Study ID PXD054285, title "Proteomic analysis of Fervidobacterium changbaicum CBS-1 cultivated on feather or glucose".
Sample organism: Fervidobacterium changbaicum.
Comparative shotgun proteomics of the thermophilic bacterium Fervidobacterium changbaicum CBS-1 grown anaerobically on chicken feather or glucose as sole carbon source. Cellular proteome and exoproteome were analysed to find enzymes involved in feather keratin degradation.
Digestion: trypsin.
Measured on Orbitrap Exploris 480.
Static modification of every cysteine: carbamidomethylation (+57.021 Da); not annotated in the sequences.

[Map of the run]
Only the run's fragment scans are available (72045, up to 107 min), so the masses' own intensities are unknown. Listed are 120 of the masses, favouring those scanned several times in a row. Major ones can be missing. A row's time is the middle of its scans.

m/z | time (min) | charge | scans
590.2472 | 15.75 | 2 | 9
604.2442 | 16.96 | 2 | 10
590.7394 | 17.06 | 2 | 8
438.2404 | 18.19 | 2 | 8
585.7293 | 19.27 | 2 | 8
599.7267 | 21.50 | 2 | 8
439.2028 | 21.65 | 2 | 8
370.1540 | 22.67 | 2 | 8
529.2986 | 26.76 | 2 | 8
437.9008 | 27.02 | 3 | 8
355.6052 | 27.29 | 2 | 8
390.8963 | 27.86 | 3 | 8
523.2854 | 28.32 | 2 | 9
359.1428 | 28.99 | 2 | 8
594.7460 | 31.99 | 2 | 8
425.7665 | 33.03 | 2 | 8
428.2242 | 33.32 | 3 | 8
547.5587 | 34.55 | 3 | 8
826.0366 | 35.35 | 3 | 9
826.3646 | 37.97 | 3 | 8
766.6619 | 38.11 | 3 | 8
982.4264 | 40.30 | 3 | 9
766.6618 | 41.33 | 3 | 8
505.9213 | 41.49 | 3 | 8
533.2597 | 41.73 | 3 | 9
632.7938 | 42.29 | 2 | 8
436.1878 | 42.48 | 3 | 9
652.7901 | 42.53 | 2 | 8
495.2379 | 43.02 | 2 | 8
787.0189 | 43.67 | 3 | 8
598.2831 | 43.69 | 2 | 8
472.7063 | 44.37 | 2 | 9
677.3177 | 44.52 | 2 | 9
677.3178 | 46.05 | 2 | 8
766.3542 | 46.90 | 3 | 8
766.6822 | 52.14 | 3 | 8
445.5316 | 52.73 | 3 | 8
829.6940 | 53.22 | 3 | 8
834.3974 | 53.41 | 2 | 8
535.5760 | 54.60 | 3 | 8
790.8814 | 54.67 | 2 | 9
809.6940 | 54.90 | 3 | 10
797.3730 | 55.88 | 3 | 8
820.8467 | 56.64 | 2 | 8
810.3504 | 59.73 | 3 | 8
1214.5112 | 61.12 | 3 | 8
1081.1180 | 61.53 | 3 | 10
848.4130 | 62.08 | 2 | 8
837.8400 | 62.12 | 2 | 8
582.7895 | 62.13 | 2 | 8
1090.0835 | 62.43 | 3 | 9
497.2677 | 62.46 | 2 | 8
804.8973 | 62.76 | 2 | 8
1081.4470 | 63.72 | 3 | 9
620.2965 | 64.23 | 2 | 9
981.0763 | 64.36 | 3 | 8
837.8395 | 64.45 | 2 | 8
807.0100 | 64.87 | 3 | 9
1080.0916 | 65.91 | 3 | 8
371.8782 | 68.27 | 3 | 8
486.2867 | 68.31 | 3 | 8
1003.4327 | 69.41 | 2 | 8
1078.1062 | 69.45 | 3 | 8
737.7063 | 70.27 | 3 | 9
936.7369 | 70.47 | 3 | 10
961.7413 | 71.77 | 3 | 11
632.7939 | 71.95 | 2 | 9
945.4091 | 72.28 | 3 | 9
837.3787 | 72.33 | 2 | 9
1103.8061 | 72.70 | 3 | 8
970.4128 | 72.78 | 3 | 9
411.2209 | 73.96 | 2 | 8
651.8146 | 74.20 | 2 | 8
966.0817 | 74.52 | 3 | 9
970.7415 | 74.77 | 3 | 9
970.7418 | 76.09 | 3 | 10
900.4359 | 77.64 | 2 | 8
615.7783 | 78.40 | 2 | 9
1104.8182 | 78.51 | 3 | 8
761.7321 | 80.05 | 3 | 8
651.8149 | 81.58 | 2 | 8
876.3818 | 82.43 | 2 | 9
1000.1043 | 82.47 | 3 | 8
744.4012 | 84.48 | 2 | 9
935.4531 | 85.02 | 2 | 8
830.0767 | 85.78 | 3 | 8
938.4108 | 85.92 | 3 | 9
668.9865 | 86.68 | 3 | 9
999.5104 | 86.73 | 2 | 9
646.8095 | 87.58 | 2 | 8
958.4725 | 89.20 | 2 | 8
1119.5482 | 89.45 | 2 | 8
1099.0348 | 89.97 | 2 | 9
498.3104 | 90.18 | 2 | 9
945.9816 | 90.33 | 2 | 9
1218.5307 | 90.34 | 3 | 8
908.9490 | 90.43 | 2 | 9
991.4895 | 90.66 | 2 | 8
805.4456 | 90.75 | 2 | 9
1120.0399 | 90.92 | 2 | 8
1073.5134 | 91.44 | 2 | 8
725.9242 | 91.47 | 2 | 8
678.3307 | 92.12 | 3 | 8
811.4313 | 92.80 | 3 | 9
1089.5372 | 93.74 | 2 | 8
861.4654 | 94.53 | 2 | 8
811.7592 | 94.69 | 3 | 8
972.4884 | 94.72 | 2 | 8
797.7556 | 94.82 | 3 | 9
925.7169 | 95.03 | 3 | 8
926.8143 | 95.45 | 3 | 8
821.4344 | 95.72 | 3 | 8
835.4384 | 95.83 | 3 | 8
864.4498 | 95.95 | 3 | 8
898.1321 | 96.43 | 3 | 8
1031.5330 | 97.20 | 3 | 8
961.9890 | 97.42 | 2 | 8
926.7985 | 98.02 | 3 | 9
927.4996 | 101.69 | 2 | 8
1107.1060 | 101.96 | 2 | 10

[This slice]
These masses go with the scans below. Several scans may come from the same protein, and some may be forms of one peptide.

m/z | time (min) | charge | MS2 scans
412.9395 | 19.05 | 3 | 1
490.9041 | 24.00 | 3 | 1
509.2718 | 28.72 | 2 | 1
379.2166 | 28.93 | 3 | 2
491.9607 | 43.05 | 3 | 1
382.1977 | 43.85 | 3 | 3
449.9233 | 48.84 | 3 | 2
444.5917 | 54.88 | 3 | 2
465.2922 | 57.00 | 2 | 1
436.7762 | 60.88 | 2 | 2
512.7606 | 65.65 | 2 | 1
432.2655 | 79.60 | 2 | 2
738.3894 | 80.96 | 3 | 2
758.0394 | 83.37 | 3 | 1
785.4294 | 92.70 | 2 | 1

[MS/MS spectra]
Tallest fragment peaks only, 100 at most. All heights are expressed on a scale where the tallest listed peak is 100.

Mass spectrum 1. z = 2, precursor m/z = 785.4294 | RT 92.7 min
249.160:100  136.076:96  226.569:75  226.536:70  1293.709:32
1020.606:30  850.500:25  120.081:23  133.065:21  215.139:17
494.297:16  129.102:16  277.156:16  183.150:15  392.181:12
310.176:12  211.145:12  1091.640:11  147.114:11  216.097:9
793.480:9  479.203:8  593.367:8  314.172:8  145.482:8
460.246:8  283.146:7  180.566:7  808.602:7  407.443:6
Call: YIDSAGLGSLVALYK
ID confidence: confident
Runners-up: nothing close
Ion assignments:
147.11	y1 +K
310.18	y2 +Y
494.30	y4 +AL
593.37	y5 +V
793.48	y7 +SL
850.50	y8 +G
1020.61	y10 +GL
1091.64	y11 +A
1293.71	y13 +DS
277.16	b2 +YI
392.18	b3 +D
129.10	y1-H2O
249.16	a2
216.10	int. SAG
136.08	Imm-Y

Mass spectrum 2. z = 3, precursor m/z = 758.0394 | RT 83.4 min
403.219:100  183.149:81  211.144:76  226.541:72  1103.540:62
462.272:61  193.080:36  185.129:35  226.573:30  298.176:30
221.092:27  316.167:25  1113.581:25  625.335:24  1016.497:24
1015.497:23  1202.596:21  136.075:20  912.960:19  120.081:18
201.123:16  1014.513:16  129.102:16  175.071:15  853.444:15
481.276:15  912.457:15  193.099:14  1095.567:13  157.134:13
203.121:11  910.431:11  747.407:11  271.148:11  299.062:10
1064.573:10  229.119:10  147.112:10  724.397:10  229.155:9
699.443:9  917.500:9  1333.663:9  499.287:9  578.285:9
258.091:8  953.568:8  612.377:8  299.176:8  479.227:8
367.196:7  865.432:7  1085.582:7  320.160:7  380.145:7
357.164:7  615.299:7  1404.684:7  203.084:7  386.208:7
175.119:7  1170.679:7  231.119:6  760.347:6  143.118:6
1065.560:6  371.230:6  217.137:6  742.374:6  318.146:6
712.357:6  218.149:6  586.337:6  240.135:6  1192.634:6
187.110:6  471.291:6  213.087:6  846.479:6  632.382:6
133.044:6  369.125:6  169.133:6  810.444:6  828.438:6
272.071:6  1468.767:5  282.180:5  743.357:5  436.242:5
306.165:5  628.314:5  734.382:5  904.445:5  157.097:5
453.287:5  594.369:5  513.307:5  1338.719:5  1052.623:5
Call: GYVEPCVFQQFAVDSIREK
ID confidence: probable
Runners-up: nothing close
Ion assignments:
147.11	y1 +K
747.41	y6
846.48	y7 +V
917.50	y8 +A
1064.57	y9 +F
1192.63	y10 +Q
734.38	y12(2+) +FQ
912.46	y15(2+) +PCV
221.09	b2 +GY
320.16	b3 +V
129.10	y1-H2O
203.08	b2-H2O
193.10	a2
120.08	Imm-F
133.04	Imm-C(cam)
136.08	Imm-Y
912.96	y15(2+)+i

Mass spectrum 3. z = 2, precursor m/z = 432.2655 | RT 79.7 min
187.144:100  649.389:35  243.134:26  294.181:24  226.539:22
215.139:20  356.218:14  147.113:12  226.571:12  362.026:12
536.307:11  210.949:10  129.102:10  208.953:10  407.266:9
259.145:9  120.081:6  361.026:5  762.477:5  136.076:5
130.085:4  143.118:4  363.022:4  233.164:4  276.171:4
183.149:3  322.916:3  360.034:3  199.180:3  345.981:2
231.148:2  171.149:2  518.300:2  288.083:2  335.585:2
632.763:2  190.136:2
Call: TLLEIFK
ID confidence: confident
Runners-up: nothing close
Ion assignments:
147.11	y1 +K
294.18	y2 +F
407.27	y3 +I
536.31	y4 +E
649.39	y5 +L
762.48	y6 +L
215.14	b2 +TL
129.10	y1-H2O
130.09	y1-NH3
276.17	y2-H2O
518.30	y4-H2O
187.14	a2
243.13	int. LE
356.22	int. LLE
120.08	Imm-F

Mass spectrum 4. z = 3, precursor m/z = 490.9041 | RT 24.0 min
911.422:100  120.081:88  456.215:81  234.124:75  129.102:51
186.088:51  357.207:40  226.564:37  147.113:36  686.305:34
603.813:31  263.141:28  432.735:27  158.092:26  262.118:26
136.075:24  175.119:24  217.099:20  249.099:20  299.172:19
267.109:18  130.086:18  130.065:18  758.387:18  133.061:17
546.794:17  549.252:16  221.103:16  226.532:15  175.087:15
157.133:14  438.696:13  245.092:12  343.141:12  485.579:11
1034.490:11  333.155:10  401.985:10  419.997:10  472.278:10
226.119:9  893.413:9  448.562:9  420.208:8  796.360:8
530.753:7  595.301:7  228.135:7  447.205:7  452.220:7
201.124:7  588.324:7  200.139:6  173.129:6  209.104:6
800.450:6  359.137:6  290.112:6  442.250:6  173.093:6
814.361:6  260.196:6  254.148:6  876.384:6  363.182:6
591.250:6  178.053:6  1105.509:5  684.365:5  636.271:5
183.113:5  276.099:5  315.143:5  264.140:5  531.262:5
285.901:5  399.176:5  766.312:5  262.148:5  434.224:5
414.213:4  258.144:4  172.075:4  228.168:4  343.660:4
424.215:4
Call: NFNAIPQHEGSEK
ID confidence: confident
Runners-up: nothing close
Ion assignments:
147.11	y1 +K
363.18	y3 +SE
420.21	y4 +G
549.25	y5 +E
686.31	y6 +H
343.66	y6(2+)
814.36	y7 +Q
911.42	y8 +P
456.22	y8(2+)
262.12	b2 +NF
447.21	b4 +NA
129.10	y1-H2O
130.09	y1-NH3
258.14	y2-H2O
173.09	y3-H2O(2+)
796.36	y7-H2O
399.18	y7-NH3(2+)
893.41	y8-H2O
245.09	b2-NH3
359.14	b3-NH3
234.12	a2
299.17	int. NAI
333.16	int. FNA
636.27	int. PQHEGS
120.08	Imm-F

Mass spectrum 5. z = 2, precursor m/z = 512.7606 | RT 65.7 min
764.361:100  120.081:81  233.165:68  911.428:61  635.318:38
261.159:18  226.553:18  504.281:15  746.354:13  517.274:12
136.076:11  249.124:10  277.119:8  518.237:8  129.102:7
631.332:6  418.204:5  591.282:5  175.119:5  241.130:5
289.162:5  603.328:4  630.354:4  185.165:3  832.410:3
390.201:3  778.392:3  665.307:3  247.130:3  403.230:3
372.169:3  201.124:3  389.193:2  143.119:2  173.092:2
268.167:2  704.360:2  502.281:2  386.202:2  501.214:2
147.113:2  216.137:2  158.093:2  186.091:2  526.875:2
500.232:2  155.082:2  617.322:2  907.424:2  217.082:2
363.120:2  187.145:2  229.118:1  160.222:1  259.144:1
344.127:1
Call: IFEMTRLD
ID confidence: confident
Runners-up: nothing close
Ion assignments:
247.13	y2 +LD
403.23	y3 +R
504.28	y4 +T
635.32	y5 +M
764.36	y6 +E
911.43	y7 +F
261.16	b2 +IF
390.20	b3 +E
778.39	b6 +MTR
229.12	y2-H2O
386.20	y3-NH3
746.35	y6-H2O
233.17	a2
249.12	int. FE-CO
277.12	int. FE
389.19	int. MTR
502.28	int. MTRL
518.24	int. EMTR
120.08	Imm-F

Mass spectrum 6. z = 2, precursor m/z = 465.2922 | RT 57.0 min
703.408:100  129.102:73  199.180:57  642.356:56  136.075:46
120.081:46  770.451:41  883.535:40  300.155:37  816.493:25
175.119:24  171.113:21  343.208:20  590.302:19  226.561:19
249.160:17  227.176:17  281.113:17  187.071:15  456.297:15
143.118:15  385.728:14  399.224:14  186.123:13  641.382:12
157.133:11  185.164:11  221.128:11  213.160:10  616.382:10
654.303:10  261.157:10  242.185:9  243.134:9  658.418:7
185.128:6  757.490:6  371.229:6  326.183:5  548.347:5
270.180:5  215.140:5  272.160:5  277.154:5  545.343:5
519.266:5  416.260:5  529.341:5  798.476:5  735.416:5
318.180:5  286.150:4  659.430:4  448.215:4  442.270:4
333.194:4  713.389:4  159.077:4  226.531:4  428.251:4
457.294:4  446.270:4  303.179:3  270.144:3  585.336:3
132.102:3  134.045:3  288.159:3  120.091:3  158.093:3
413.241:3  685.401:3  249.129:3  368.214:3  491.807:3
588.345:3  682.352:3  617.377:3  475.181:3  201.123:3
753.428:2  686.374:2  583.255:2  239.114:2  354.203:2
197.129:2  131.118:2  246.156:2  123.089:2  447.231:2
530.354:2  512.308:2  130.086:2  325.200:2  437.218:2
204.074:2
Call: ILSSLLQR
ID confidence: likely
Runners-up: LISSLIQR - unlikely
Ion assignments (first sequence):
175.12	y1 +R
303.18	y2 +Q
416.26	y3 +L
529.34	y4 +L
616.38	y5 +S
703.41	y6 +S
816.49	y7 +L
227.18	b2 +IL
158.09	y1-NH3
286.15	y2-NH3
685.40	y6-H2O
686.37	y6-NH3
798.48	y7-H2O
199.18	a2

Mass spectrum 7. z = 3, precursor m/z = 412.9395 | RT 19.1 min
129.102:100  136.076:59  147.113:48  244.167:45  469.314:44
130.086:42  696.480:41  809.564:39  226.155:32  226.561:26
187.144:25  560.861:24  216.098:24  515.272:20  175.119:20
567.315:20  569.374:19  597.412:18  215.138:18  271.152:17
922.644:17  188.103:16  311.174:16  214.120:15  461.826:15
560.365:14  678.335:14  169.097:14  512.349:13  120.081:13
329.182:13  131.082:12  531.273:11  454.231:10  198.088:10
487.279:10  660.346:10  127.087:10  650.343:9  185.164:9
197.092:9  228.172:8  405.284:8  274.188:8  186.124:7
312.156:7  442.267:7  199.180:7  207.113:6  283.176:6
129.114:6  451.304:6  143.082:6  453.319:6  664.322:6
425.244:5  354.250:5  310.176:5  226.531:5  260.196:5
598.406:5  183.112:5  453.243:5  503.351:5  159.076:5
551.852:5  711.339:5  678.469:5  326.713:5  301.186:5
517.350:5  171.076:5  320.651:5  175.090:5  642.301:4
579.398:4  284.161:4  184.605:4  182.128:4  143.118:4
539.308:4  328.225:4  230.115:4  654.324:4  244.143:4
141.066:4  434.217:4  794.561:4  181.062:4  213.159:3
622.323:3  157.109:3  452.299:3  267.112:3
Call: VNTLIVKPKPK
ID confidence: confident
Runners-up: nothing close
Ion assignments:
147.11	y1 +K
244.17	y2 +P
469.31	y4 +PK
597.41	y5 +K
696.48	y6 +V
809.56	y7 +I
405.28	y7(2+)
922.64	y8 +L
461.83	y8(2+)
512.35	y9(2+) +T
569.37	y10(2+) +N
214.12	b2 +VN
129.10	y1-H2O
130.09	y1-NH3
226.16	y2-H2O
354.25	y3-H2O
451.30	y4-H2O
453.32	y8-NH3(2+)
503.35	y9-H2O(2+)
560.37	y10-H2O(2+)
560.86	y10-NH3(2+)
197.09	b2-NH3
186.12	a2
311.17	int. NTL-H2O
328.23	int. TLI
329.18	int. NTL
442.27	int. NTLI

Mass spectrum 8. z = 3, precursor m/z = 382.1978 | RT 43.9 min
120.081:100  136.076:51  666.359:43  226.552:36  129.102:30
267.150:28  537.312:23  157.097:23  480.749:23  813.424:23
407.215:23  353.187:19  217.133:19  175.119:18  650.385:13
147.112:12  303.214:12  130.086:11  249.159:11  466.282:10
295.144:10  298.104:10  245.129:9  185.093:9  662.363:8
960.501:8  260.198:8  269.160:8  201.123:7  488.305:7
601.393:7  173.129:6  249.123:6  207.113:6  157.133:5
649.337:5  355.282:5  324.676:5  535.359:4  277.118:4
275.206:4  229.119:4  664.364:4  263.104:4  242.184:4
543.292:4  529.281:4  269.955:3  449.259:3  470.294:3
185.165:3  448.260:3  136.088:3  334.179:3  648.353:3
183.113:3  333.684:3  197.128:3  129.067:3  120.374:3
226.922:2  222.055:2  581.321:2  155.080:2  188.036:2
Call: SPFFEAYKR
ID confidence: confident
Runners-up: nothing close
Ion assignments:
175.12	y1 +R
303.21	y2 +K
466.28	y3 +Y
537.31	y4 +A
269.16	y4(2+)
666.36	y5 +E
333.68	y5(2+)
813.42	y6 +F
407.22	y6(2+)
960.50	y7 +F
480.75	y7(2+)
529.28	y8(2+) +P
353.19	y8(3+)
185.09	b2 +SP
449.26	y3-NH3
648.35	y5-H2O
649.34	y5-NH3
324.68	y5-H2O(2+)
157.10	a2
217.13	int. PF-CO
245.13	int. PF
249.12	int. FE-CO
267.15	int. FF-CO
277.12	int. FE
295.14	int. FF
120.08	Imm-F
136.08	Imm-Y

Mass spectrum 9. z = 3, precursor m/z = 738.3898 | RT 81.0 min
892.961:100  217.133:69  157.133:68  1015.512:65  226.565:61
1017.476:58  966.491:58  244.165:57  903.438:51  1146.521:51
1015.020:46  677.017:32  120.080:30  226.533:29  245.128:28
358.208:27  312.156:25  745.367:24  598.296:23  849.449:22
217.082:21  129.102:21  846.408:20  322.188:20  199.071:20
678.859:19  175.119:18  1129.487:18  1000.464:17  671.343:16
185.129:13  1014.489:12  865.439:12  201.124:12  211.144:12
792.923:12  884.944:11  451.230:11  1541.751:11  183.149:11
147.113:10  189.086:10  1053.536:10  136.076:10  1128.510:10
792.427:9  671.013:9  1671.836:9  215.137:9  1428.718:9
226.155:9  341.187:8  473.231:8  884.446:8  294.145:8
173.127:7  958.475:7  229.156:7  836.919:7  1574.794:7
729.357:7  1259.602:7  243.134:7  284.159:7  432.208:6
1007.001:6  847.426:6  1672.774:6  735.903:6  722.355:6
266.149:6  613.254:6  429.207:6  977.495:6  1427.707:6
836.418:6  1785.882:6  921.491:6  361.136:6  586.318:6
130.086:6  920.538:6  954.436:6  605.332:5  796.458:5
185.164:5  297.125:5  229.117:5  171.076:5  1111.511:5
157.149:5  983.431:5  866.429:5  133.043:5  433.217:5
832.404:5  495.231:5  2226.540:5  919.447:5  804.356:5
Call: AIPFSNNLFRPCPIIDNPK
ID confidence: confident
Runners-up: nothing close
Ion assignments:
147.11	y1 +K
244.17	y2 +P
358.21	y3 +N
473.23	y4 +D
586.32	y5 +I
796.46	y7 +PI
1053.54	y9 +PC
605.33	y10(2+) +R
678.86	y11(2+) +F
792.43	y13(2+) +NL
849.45	y14(2+) +N
892.96	y15(2+) +S
966.49	y16(2+) +F
1015.02	y17(2+) +P
677.02	y17(3+)
185.13	b2 +AI
129.10	y1-H2O
130.09	y1-NH3
226.16	y2-H2O
341.19	y3-NH3
884.45	y15-NH3(2+)
157.13	a2
429.21	int. SNNL
120.08	Imm-F
133.04	Imm-C(cam)
792.92	y13(2+)+i
884.94	y15-NH3(2+)+i
Apparently also in the isolation window: ESIENGTFFEFR (2+, m/z 738.34): y1 175.12, b2 217.08, y2 322.19, y3 451.23, y4 598.30, y5 745.37, y7 903.44, y8 1017.48, y9 1146.52, y10 1259.60

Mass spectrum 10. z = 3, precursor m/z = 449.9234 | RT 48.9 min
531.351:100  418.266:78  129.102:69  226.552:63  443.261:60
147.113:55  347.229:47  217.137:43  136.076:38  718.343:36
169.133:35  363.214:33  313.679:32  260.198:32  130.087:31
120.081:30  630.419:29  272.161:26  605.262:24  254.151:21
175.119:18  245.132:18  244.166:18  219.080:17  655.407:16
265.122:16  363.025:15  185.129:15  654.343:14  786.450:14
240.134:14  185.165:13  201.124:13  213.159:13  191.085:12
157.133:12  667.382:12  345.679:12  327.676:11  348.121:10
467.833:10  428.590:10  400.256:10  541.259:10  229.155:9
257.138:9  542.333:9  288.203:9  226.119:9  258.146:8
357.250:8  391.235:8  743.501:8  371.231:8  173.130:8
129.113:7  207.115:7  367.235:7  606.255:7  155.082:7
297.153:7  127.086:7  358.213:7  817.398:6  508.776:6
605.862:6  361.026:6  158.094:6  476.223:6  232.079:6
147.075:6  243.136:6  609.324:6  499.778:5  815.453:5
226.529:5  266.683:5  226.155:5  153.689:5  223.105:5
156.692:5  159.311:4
Call: M(+15.99)AEKELVLASLK
ID confidence: confident
Runners-up: nothing close
Ion assignments:
147.11	y1 +K
260.20	y2 +L
347.23	y3 +S
418.27	y4 +A
531.35	y5 +L
630.42	y6 +V
743.50	y7 +L
219.08	b2 +M(+15.99)A
348.12	b3 +E
476.22	b4 +K
605.26	b5 +E
718.34	b6 +L
129.10	y1-H2O
130.09	y1-NH3
400.26	y4-H2O
201.12	y4-NH3(2+)
155.08	b2-CH4SO
541.26	b5-CH4SO
654.34	b6-CH4SO
191.09	a2
428.59	prec-CH4SO(3+)
254.15	int. LAS-H2O
272.16	int. LAS
371.23	int. KEL

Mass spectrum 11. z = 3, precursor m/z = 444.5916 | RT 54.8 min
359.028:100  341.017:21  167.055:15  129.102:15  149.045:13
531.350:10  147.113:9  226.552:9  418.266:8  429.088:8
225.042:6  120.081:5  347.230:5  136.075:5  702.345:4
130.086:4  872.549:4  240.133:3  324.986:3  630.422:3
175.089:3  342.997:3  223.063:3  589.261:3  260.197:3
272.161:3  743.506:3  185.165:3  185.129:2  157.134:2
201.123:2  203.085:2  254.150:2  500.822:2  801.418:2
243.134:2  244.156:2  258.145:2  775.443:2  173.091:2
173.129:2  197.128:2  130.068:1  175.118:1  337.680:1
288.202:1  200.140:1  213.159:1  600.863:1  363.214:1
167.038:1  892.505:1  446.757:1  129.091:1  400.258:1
Against scan 10, this peptide measures about 16.00 Da lighter. Shared peaks include that scan's y1, y2, y3, y4, y5, y6 and y7. Moved by the same mass: scan 10's b2 to 203.09, b5 to 589.26, b6 to 702.35.
Call: MAEKELVLASLK
ID confidence: confident
Runners-up: nothing close
Ion assignments:
147.11	y1 +K
260.20	y2 +L
347.23	y3 +S
418.27	y4 +A
531.35	y5 +L
630.42	y6 +V
743.51	y7 +L
872.55	y8 +E
500.82	y9(2+) +K
600.86	y11(2+) +AE
203.09	b2 +MA
589.26	b5 +EKE
702.35	b6 +L
801.42	b7 +V
129.10	y1-H2O
130.09	y1-NH3
400.26	y4-H2O
201.12	y4-NH3(2+)
175.09	a2
254.15	int. LAS-H2O
272.16	int. LAS

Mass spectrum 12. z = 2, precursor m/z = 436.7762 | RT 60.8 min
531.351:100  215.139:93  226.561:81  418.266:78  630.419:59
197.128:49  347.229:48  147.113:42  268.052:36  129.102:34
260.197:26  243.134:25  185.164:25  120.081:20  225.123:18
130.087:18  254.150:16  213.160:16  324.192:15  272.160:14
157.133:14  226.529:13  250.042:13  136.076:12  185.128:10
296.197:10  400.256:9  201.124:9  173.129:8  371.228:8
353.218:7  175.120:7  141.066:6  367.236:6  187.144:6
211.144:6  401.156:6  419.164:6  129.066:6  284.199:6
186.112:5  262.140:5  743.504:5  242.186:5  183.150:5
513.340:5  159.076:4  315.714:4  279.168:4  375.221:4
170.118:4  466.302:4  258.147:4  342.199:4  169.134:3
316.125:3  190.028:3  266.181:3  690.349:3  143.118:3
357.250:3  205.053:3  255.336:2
Against scan 11, this peptide measures about 459.22 Da lighter. The peaks in common include scan 11's y1, y2, y3, y4, y5, y6 and y7. Moved by the same mass: scan 11's b6 to 243.13 (b2 here), b7 to 342.20 (b3 here).
Call: ELVLASLK
ID confidence: confident
Runners-up: nothing close
Ion assignments:
147.11	y1 +K
260.20	y2 +L
347.23	y3 +S
418.27	y4 +A
531.35	y5 +L
266.18	y5(2+)
630.42	y6 +V
315.71	y6(2+)
743.50	y7 +L
243.13	b2 +EL
342.20	b3 +V
129.10	y1-H2O
130.09	y1-NH3
242.19	y2-H2O
400.26	y4-H2O
201.12	y4-NH3(2+)
513.34	y5-H2O
225.12	b2-H2O
324.19	b3-H2O
215.14	a2
141.07	int. AS-H2O
157.13	int. LA-CO
159.08	int. AS
185.13	int. LA
185.16	int. LV-CO
213.16	int. LV
254.15	int. LAS-H2O
272.16	int. LAS
284.20	int. VLA
371.23	int. VLAS

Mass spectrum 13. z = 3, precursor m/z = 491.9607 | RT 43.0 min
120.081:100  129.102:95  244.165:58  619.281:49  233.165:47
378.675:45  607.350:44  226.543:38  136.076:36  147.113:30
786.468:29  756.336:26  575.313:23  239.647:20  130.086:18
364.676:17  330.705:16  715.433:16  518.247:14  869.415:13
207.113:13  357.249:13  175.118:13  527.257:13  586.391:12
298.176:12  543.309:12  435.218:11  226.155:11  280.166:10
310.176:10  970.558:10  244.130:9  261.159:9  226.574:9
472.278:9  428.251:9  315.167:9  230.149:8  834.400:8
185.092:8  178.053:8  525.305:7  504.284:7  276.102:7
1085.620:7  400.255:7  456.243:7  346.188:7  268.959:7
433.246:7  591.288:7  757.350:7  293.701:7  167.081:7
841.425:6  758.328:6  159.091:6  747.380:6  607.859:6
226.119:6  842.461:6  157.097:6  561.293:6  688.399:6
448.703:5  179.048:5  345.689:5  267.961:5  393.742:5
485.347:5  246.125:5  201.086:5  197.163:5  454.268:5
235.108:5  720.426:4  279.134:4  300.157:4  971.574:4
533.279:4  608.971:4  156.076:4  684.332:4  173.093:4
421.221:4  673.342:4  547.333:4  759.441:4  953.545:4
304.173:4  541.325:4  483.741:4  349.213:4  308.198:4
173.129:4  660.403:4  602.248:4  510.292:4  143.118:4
Call: FIKDAIAETKLPK
ID confidence: confident
Runners-up: nothing close
Ion assignments:
147.11	y1 +K
244.17	y2 +P
357.25	y3 +L
485.35	y4 +K
586.39	y5 +T
293.70	y5(2+)
715.43	y6 +E
786.47	y7 +A
393.74	y7(2+)
1085.62	y10 +DAI
543.31	y10(2+)
607.35	y11(2+) +K
261.16	b2 +FI
504.28	b4 +KD
575.31	b5 +A
688.40	b6 +I
759.44	b7 +A
129.10	y1-H2O
130.09	y1-NH3
226.16	y2-H2O
349.21	y6-H2O(2+)
244.13	b4-NH3(2+)
233.17	a2
660.40	a6
300.16	int. DAI
315.17	int. KDA
428.25	int. IKDA
472.28	int. ETKL
120.08	Imm-F

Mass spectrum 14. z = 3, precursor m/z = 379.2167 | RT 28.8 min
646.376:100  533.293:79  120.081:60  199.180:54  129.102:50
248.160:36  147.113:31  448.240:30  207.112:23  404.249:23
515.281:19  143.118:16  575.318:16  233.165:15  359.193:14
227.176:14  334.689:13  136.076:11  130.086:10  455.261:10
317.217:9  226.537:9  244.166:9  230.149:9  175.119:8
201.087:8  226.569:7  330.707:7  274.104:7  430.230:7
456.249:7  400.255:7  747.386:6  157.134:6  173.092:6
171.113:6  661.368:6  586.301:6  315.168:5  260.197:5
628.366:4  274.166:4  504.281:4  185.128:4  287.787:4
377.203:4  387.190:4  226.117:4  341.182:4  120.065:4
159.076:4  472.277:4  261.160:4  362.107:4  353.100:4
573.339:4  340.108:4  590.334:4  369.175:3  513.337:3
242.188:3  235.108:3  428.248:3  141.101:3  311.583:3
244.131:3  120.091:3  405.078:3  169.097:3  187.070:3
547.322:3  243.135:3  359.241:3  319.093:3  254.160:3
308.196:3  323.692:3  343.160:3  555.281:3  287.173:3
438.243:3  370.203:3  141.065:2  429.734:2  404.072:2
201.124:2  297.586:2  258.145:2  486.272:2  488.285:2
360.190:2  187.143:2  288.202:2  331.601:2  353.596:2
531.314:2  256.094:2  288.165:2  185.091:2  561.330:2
Relative to scan 13, this peptide measures about 338.23 Da lighter. The peaks in common include scan 13's b2, b4, b5 and y1. Moved by the same mass, divided by the ion's charge: that scan's y5 to 248.16 (y2 here), y6 to 377.20 (y3 here), y7 to 448.24 (y4 here), y10 to 747.39 (y7 here), y11(2+) to 438.24 (y8(2+) here).
Call: FIKDAIAETK
ID confidence: confident
Runners-up: nothing close
Ion assignments:
147.11	y1 +K
248.16	y2 +T
377.20	y3 +E
448.24	y4 +A
747.39	y7 +DAI
438.24	y8(2+) +K
261.16	b2 +FI
504.28	b4 +KD
575.32	b5 +A
288.17	b5(2+)
129.10	y1-H2O
130.09	y1-NH3
230.15	y2-H2O
359.19	y3-H2O
430.23	y4-H2O
429.73	y8-NH3(2+)
486.27	b4-H2O
244.13	b4-NH3(2+)
233.17	a2
547.32	a5
315.17	int. KDA
428.25	int. IKDA
120.08	Imm-F

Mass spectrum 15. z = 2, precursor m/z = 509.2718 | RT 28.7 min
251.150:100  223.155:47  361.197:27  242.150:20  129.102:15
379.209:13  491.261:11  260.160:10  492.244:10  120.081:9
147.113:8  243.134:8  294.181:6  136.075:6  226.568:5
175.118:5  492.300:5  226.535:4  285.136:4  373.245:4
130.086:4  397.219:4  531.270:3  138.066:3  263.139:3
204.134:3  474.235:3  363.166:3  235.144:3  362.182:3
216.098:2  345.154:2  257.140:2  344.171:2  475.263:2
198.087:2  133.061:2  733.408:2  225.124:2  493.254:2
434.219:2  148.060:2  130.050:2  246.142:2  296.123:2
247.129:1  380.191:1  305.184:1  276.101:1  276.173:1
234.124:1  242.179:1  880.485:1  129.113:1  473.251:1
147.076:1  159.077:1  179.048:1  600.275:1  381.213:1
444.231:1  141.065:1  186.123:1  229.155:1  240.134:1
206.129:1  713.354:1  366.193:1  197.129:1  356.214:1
Call: HFVSELTGK
ID confidence: probable
Runners-up: nothing close
Ion assignments:
147.11	y1 +K
204.13	y2 +G
305.18	y3 +T
733.41	y7
880.49	y8 +F
285.14	b2 +HF
600.28	b5 +VSE
713.35	b6 +L
129.10	y1-H2O
130.09	y1-NH3
186.12	y2-H2O
366.19	b3-H2O
257.14	a2
356.21	a3
120.08	Imm-F

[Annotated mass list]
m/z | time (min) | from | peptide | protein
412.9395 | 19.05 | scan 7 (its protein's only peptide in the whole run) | VNTLIVKPKPK | rplW (rests on one peptide)
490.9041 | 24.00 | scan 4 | NFNAIPQHEGSEK | Radical SAM protein (A0ABX5QPT7)
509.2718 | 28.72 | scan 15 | HFVSELTGK | DNA polymerase III subunit beta (A0ABX5QQQ1)
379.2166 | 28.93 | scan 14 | FIKDAIAETK | Anti-sigma factor antagonist (A0ABX5QSL8)
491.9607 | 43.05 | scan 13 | FIKDAIAETKLPK | Anti-sigma factor antagonist (A0ABX5QSL8)
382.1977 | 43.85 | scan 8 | SPFFEAYKR | Radical SAM protein (A0ABX5QPT7)
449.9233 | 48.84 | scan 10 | M(+15.99)AEKELVLASLK | Anti-sigma factor antagonist (A0ABX5QSL8)
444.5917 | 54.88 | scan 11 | MAEKELVLASLK | Anti-sigma factor antagonist (A0ABX5QSL8)
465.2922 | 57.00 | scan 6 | ILSSLLQR (I or L uncertain) | DNA polymerase III subunit beta (A0ABX5QQQ1)
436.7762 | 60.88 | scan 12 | ELVLASLK | Anti-sigma factor antagonist (A0ABX5QSL8)
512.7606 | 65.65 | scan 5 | IFEMTRLD | Anti-sigma factor antagonist (A0ABX5QSL8)
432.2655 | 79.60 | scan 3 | TLLEIFK | Radical SAM protein (A0ABX5QPT7)
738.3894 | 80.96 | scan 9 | AIPFSNNLFRPCPIIDNPK | Radical SAM protein (A0ABX5QPT7)
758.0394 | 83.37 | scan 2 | GYVEPCVFQQFAVDSIREK | Radical SAM protein (A0ABX5QPT7)
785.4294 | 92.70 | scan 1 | YIDSAGLGSLVALYK | Anti-sigma factor antagonist (A0ABX5QSL8)

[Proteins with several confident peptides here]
- Scans 1, 5, 10, 11, 12, 13 and 14: 6 peptides of Anti-sigma factor antagonist (CBS1_06965, A0ABX5QSL8). These scans cover residues 33-45, 55-69, 73-84 and 90-97 of its 109 residues.
- Scans 2, 3, 4, 8 and 9: 5 peptides of Radical SAM protein (CBS1_00705, A0ABX5QPT7). These scans cover residues 345-398 and 406-418 of its 482 residues.
- Scans 6 and 15: 2 peptides of DNA polymerase III subunit beta (CBS1_02865, A0ABX5QQQ1). These scans cover residues 77-85 and 266-273 of its 371 residues.